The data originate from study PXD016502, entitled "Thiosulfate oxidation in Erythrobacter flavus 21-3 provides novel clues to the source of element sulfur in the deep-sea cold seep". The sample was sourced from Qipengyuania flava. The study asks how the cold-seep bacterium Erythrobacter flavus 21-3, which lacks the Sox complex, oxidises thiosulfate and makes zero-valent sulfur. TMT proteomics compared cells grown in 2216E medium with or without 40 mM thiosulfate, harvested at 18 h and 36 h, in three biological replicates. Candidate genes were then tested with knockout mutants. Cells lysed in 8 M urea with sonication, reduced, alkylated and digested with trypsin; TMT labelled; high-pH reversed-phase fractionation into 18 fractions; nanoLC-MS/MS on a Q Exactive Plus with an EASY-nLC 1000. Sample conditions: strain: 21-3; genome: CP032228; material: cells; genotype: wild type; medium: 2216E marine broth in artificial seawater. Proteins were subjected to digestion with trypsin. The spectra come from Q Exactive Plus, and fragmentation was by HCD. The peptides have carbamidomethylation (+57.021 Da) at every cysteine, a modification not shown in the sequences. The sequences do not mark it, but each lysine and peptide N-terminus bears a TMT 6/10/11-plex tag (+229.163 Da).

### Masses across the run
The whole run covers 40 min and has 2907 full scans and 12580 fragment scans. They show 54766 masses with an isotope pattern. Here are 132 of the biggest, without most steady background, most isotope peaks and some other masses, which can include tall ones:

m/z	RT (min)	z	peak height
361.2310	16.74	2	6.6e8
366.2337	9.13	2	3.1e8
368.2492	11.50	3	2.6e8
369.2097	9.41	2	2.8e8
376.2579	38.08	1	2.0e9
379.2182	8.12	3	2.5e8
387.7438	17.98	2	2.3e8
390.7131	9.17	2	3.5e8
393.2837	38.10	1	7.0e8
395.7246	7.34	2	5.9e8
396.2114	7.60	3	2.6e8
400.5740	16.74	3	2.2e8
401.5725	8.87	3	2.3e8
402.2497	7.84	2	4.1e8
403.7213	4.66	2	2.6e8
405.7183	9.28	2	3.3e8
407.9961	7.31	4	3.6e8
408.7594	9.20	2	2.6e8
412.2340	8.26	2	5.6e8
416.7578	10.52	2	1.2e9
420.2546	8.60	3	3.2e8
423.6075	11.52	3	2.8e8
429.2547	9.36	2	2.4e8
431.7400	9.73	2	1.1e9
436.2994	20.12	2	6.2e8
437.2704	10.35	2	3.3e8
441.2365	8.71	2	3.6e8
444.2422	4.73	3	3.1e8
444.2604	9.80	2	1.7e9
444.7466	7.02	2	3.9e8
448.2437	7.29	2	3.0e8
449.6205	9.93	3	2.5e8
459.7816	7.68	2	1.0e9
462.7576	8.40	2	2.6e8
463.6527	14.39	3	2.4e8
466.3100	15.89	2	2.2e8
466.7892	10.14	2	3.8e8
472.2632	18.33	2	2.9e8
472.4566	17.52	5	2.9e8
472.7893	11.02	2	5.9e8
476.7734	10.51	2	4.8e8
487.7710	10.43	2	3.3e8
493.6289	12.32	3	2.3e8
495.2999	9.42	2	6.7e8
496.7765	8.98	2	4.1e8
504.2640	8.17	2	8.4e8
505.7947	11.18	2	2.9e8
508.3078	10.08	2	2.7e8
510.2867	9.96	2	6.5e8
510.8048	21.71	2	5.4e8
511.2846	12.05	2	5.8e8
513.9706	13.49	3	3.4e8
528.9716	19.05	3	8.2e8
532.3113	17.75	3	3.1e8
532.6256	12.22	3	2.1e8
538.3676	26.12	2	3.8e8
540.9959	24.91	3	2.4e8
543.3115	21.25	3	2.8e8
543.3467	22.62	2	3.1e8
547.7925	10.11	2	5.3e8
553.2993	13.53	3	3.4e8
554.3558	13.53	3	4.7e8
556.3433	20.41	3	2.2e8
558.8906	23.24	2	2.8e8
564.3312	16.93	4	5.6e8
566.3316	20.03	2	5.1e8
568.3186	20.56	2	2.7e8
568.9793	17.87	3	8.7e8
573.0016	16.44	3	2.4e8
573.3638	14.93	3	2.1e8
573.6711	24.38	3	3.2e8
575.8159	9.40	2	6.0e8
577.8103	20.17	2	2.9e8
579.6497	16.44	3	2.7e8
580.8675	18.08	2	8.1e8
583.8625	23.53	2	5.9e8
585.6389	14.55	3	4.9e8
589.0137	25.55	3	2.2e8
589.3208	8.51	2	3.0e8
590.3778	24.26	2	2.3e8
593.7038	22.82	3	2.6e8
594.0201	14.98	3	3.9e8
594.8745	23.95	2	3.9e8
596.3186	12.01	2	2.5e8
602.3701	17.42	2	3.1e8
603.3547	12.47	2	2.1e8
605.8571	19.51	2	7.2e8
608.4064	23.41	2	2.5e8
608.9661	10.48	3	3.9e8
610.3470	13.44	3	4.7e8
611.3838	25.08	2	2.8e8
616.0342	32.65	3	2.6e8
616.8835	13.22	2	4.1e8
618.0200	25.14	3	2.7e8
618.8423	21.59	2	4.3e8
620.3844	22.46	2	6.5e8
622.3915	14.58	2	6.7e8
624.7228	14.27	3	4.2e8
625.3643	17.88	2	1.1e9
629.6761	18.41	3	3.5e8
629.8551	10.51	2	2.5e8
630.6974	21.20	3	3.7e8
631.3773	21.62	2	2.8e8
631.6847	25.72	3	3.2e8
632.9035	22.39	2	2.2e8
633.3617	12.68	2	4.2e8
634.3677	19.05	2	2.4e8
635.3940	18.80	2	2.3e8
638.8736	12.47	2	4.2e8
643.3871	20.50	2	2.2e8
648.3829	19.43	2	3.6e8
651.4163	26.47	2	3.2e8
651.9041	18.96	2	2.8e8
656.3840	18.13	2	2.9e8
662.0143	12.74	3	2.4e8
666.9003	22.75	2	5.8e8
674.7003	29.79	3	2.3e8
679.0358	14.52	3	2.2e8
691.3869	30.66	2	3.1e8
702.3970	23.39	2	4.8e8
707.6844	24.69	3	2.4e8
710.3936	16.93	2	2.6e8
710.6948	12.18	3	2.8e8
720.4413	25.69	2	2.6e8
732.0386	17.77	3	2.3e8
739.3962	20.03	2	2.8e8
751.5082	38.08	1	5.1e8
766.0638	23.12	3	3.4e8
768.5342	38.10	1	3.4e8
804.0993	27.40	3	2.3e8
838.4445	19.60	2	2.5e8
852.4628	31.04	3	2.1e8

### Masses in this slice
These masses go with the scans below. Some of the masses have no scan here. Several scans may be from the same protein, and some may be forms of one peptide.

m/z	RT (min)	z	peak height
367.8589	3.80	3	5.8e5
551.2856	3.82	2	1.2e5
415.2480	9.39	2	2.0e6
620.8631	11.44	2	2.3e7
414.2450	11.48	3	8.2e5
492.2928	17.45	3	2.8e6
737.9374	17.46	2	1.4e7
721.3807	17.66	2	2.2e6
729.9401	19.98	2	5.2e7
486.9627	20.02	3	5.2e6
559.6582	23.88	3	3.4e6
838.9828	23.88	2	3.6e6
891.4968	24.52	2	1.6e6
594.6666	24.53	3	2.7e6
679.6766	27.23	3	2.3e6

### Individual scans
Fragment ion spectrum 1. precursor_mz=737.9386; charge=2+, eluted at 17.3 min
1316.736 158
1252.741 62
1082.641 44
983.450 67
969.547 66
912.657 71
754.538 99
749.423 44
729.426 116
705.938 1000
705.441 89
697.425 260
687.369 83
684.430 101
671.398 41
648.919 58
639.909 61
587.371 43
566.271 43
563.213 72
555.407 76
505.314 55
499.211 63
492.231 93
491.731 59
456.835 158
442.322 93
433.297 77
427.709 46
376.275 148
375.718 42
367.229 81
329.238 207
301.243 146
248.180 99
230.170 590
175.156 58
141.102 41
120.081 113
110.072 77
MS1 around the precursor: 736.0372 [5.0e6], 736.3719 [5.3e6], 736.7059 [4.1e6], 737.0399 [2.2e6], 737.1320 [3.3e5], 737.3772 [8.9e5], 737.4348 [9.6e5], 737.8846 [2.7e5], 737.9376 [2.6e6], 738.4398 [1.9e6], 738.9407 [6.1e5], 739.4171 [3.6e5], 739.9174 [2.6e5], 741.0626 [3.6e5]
Proposed sequence: VILKPGM[Oxidation]EN 55%
Fragment assignments:
* 230.170 = whole tag
* 301.243 = a1
* 329.238 = b1
* 442.322 = b2
* 456.835 = b4++
* 499.211 = y5-CH4SO
* 555.407 = b3
* 563.213 = y5
* 705.938 = prec-CH4SO++
* 729.426 = prec-NH3++
* 912.657 = b4
* 1082.641 = y8-CH4SO

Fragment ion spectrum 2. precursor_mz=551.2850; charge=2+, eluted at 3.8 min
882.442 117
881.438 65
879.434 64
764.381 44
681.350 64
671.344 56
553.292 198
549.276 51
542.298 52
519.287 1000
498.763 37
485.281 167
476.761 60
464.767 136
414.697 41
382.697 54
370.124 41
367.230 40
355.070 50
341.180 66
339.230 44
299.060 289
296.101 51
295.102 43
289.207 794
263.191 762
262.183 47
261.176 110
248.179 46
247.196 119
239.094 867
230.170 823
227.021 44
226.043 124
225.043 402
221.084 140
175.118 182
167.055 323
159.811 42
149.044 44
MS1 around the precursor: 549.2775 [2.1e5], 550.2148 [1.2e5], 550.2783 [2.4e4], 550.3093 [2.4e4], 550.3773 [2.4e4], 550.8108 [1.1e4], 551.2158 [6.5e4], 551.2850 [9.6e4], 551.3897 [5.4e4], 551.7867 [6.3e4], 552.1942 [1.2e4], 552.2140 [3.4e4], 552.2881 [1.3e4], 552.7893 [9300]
Proposed sequence: HADQM[Oxidation]VR 90%
Fragment assignments:
* 175.118 = y1
* 230.170 = whole tag
* 339.230 = a1
* 341.180 = b4++
* 367.230 = b1
* 414.697 = b5++
* 485.281 = y4-CH4SO
* 519.287 = prec-CH4SO++
* 549.276 = y4
* 553.292 = b3
* 671.344 = y6-CH4SO
* 681.350 = b4

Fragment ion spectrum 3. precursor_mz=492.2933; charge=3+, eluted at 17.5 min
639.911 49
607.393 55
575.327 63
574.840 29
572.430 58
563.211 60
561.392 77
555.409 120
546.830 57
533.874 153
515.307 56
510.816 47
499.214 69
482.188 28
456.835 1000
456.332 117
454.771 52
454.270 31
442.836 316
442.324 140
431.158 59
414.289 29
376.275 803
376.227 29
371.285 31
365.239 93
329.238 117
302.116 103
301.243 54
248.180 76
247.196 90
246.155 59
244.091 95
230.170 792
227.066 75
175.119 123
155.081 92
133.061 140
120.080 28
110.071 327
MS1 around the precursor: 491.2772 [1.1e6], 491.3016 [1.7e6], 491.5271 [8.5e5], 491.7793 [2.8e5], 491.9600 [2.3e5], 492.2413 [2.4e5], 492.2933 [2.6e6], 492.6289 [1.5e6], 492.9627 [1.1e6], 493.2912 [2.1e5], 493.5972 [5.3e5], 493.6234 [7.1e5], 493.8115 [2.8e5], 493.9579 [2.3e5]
Proposed sequence: VILKPGM[Oxidation]EN 90%
Fragment assignments:
* 133.061 = y1
* 230.170 = whole tag
* 244.091 = y2-H2O
* 301.243 = a1
* 302.116 = internal PGM[Oxidation]
* 329.238 = b1
* 431.158 = internal PGM[Oxidation]E
* 442.324 = b2
* 456.835 = b4++
* 499.214 = y5-CH4SO
* 533.874 = b6++
* 555.409 = b3
* 563.211 = y5
* 607.393 = b7++

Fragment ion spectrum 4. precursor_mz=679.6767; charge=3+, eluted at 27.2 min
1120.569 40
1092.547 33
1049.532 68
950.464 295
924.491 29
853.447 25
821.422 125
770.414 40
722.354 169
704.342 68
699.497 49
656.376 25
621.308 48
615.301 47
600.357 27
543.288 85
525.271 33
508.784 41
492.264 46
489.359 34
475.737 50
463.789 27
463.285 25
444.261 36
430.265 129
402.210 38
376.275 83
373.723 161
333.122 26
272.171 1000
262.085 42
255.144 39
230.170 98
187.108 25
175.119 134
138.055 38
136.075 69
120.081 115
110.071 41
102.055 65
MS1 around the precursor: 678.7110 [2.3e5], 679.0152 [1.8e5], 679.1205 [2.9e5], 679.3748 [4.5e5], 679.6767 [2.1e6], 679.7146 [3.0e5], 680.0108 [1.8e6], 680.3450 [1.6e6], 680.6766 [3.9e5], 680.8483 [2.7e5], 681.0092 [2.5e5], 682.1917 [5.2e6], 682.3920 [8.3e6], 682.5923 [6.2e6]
Proposed sequence: FDETVEVAM[Oxidation]NLGVDPR 99%
Fragment assignments:
* 102.055 = imm(E)
* 120.081 = imm(F)
* 175.119 = y1
* 230.170 = whole tag
* 255.144 = y2-NH3
* 262.085 = internal M[Oxidation]N
* 272.171 = y2
* 333.122 = internal AM[Oxidation]N
* 492.264 = b2
* 525.271 = y5-H2O
* 543.288 = y5
* 621.308 = b3
* 656.376 = y6
* 704.342 = b4-H2O
* 722.354 = b4
* 770.414 = y7
* 821.422 = b5
* 853.447 = y8-CH4SO
* 924.491 = y9-CH4SO
* 950.464 = b6
* 1049.532 = b7
* 1120.569 = b8

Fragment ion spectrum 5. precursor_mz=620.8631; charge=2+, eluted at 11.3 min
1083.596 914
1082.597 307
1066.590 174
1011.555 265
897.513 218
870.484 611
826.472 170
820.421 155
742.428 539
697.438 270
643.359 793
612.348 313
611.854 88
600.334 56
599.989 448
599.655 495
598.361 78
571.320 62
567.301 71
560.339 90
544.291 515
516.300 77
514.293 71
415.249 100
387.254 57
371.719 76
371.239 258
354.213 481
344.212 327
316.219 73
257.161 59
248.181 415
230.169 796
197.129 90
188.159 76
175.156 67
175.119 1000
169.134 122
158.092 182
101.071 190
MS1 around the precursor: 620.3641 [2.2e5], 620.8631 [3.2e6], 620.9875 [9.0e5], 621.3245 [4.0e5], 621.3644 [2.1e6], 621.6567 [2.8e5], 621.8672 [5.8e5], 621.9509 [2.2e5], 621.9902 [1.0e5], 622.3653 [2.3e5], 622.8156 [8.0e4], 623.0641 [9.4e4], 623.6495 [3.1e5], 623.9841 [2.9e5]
Proposed sequence: NAEVVQPVR 99%
Fragment assignments:
* 101.071 = imm(Q)
* 158.092 = y1-NH3
* 169.134 = internal PV-CO
* 175.119 = y1
* 197.129 = internal PV
* 230.169 = whole tag
* 257.161 = y2-NH3
* 316.219 = a1
* 344.212 = b1
* 354.213 = y3-NH3
* 371.239 = y3
* 387.254 = a2
* 415.249 = b2
* 516.300 = a3
* 544.291 = b3
* 598.361 = y5
* 611.854 = prec-H2O++
* 612.348 = prec-NH3++
* 643.359 = b4
* 697.438 = y6
* 742.428 = b5
* 826.472 = y7
* 870.484 = b6
* 897.513 = y8

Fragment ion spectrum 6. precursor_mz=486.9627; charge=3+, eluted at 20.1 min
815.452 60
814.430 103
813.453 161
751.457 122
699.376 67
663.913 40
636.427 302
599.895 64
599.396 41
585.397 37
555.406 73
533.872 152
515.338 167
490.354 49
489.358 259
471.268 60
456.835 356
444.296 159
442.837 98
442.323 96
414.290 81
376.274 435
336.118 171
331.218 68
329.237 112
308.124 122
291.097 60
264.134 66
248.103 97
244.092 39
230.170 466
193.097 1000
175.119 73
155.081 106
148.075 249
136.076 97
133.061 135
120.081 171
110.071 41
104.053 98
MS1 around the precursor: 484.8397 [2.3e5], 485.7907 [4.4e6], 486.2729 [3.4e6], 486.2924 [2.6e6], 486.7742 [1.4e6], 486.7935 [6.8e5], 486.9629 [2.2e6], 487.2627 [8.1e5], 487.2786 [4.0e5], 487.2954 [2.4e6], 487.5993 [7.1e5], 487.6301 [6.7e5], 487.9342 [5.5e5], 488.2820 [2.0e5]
Against scan 3, the neutral mass is about 15.99 Da lighter. The peaks in common include that scan's b1, b2, b3, b4++, b6++ and y1. Shifted by that mass, divided by the ion's charge: that scan's b7++ to 599.396.
Proposed sequence: VILKPGMEN 95%
Fragment assignments:
* 104.053 = imm(M)
* 133.061 = y1
* 230.170 = whole tag
* 244.092 = y2-H2O
* 329.237 = b1
* 442.323 = b2
* 456.835 = b4++
* 533.872 = b6++
* 555.406 = b3
* 599.396 = b7++
* 663.913 = b8++

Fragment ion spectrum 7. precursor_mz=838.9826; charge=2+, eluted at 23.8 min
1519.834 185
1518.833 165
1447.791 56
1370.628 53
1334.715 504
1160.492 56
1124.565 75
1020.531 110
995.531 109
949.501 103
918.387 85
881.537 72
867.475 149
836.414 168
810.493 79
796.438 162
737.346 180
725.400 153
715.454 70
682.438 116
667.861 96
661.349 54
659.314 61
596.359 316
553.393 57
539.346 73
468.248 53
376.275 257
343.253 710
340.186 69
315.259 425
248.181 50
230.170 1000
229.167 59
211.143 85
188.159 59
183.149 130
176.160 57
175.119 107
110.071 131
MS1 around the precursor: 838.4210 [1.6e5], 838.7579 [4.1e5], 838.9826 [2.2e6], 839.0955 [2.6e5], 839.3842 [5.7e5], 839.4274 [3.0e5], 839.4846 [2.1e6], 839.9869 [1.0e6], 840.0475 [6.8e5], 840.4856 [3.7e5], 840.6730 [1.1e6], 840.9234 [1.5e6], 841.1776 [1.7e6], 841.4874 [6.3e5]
Proposed sequence: LPLEQAAEGYK 99%
Fragment assignments:
* 183.149 = internal PL-CO
* 211.143 = internal PL
* 230.170 = whole tag
* 315.259 = a1
* 340.186 = internal PLE
* 343.253 = b1
* 376.275 = y1
* 468.248 = internal PLEQ
* 539.346 = y2
* 553.393 = b3
* 596.359 = y3
* 667.861 = y10++
* 682.438 = b4
* 725.400 = y4
* 796.438 = y5
* 810.493 = b5
* 867.475 = y6
* 881.537 = b6
* 995.531 = y7
* 1124.565 = y8
* 1334.715 = y10

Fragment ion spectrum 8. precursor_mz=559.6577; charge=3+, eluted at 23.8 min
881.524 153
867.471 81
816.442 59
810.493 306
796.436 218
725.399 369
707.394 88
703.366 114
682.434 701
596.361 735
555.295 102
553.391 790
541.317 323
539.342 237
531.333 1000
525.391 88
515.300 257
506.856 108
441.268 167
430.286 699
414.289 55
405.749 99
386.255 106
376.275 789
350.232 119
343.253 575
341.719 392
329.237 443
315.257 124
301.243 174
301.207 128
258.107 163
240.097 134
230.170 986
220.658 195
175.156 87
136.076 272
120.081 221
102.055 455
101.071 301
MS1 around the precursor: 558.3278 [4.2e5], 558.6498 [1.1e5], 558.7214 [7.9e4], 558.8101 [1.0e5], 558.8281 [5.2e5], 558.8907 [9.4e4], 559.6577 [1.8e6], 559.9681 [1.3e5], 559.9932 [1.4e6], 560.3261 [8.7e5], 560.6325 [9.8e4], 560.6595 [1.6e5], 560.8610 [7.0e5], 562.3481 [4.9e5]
The same neutral mass as scan 7, in a different charge state and at about the same time. The peaks in common include scan 7's b5, b6, y1, y2, y3, y4, y5 and y6.
Proposed sequence: LPLEQAAEGYK 99%
Fragment assignments:
* 101.071 = imm(Q)
* 102.055 = imm(E)
* 136.076 = imm(Y)
* 230.170 = whole tag
* 240.097 = internal EQ-H2O
* 258.107 = internal EQ
* 315.257 = a1
* 343.253 = b1
* 376.275 = y1
* 525.391 = a3
* 539.342 = y2
* 553.391 = b3
* 596.361 = y3
* 682.434 = b4
* 707.394 = y4-H2O
* 725.399 = y4
* 796.436 = y5
* 810.493 = b5
* 867.471 = y6
* 881.524 = b6

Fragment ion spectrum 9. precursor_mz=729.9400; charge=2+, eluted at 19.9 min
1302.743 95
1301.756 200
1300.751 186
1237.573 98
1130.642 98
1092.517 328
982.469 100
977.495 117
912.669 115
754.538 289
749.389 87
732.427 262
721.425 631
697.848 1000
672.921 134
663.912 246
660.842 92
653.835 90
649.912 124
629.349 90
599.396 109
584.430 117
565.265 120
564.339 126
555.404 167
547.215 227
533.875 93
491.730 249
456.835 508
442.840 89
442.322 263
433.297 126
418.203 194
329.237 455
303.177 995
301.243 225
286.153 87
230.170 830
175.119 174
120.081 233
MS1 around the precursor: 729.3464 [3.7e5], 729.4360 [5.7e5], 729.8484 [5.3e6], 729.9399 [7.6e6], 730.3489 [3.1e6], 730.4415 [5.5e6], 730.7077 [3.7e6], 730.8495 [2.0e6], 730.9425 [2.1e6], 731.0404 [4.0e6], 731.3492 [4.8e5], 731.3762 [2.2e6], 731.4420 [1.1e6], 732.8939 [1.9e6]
Same neutral mass as scan 6, at another charge and at about the same time. The peaks in common include scan 6's b1, b2, b3, b4++, b6++, b7++ and b8++.
Proposed sequence: VILKPGMEN 90%
Fragment assignments:
* 230.170 = whole tag
* 301.243 = a1
* 329.237 = b1
* 442.322 = b2
* 456.835 = b4++
* 533.875 = b6++
* 547.215 = y5
* 555.404 = b3
* 584.430 = internal ILK
* 599.396 = b7++
* 663.912 = b8++
* 721.425 = prec-NH3++
* 912.669 = b4
* 1130.642 = y8

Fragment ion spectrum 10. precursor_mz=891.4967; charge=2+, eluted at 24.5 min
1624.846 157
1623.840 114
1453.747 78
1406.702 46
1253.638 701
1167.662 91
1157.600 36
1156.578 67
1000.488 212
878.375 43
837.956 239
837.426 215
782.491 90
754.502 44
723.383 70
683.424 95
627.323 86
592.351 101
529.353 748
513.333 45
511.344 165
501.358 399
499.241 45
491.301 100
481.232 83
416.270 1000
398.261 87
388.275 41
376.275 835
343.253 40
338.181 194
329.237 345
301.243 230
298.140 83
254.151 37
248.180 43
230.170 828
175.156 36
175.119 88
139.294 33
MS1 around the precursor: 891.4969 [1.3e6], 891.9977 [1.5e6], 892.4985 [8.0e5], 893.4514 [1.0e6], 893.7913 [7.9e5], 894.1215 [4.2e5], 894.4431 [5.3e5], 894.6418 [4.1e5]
Proposed sequence: VSIPGVYGGMTDK 99%
Fragment assignments:
* 230.170 = whole tag
* 254.151 = internal PGV
* 301.243 = a1
* 329.237 = b1
* 376.275 = y1
* 388.275 = a2
* 398.261 = b2-H2O
* 416.270 = b2
* 491.301 = y2
* 501.358 = a3
* 511.344 = b3-H2O
* 529.353 = b3
* 592.351 = y3
* 627.323 = y10++
* 683.424 = b5
* 723.383 = y4
* 754.502 = a6
* 782.491 = b6
* 837.426 = y6
* 1000.488 = y7
* 1156.578 = y9
* 1253.638 = y10
* 1406.702 = b12
* 1453.747 = y12

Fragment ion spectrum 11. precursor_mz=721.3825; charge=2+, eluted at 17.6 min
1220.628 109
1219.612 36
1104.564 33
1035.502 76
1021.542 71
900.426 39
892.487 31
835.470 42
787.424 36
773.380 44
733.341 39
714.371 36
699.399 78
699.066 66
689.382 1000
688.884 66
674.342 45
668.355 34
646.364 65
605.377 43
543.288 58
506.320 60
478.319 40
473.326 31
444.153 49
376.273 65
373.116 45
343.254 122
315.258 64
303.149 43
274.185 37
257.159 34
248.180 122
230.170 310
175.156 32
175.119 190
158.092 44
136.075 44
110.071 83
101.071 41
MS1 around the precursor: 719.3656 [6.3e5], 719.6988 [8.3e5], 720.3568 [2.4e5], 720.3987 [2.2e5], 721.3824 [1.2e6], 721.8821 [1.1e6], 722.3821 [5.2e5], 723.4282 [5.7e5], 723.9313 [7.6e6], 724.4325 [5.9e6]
Proposed sequence: LYVTEGEM[Oxidation]VR 99%
Fragment assignments:
* 136.075 = imm(Y)
* 158.092 = y1-NH3
* 175.119 = y1
* 230.170 = whole tag
* 257.159 = y2-NH3
* 274.185 = y2
* 315.258 = a1
* 343.254 = b1
* 478.319 = a2
* 506.320 = b2
* 543.288 = y5-CH4SO
* 605.377 = b3
* 689.382 = prec-CH4SO++
* 773.380 = y7-CH4SO
* 835.470 = b5
* 892.487 = b6
* 1021.542 = b7
* 1035.502 = y9-CH4SO

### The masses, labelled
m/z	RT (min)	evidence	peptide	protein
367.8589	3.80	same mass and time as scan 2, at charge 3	HADQM[Oxidation]VR	rplA
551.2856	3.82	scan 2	HADQM[Oxidation]VR	rplA
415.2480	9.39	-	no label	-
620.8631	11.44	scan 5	NAEVVQPVR	Periplasmic metalloprotease M23B family protein (A0A3T1CF22)
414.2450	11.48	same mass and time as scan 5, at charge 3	NAEVVQPVR	Periplasmic metalloprotease M23B family protein (A0A3T1CF22)
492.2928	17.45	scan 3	VILKPGM[Oxidation]EN	Glutathione-dependent formaldehyde dehydrogenase (A0A5P6NF40)
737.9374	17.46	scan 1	VILKPGM[Oxidation]EN (uncertain)	Glutathione-dependent formaldehyde dehydrogenase (A0A5P6NF40), if the peptide is right
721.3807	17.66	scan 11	LYVTEGEM[Oxidation]VR	Periplasmic metalloprotease M23B family protein (A0A3T1CF22)
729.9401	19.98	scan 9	VILKPGMEN	Glutathione-dependent formaldehyde dehydrogenase (A0A5P6NF40)
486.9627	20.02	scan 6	VILKPGMEN	Glutathione-dependent formaldehyde dehydrogenase (A0A5P6NF40)
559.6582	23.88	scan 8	LPLEQAAEGYK	Glutathione-dependent formaldehyde dehydrogenase (A0A5P6NF40)
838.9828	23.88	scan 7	LPLEQAAEGYK	Glutathione-dependent formaldehyde dehydrogenase (A0A5P6NF40)
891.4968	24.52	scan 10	VSIPGVYGGMTDK	Glutathione-dependent formaldehyde dehydrogenase (A0A5P6NF40)
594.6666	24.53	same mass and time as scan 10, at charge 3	VSIPGVYGGMTDK	Glutathione-dependent formaldehyde dehydrogenase (A0A5P6NF40)
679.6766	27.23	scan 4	FDETVEVAM[Oxidation]NLGVDPR	rplA

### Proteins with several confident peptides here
- Scans 2 and 4: 2 peptides of Large ribosomal subunit protein uL1 (rplA, A0A222EY59, Qipengyuania flava). These scans cover residues 36-58 of its 230 residues.
- Scans 3, 6, 7, 8, 9 and 10: 3 peptides of Glutathione-dependent formaldehyde dehydrogenase (D0Y83_04910, A0A5P6NF40, Qipengyuania flava). These scans cover residues 305-317, 363-373 and 385-393 of its 393 residues. Scan 1 may belong here too.
- Scans 5 and 11: 2 peptides of Periplasmic metalloprotease M23B family protein (EKJ_04270, A0A3T1CF22, Qipengyuania flava). These scans cover residues 27-35 and 256-265 of its 305 residues.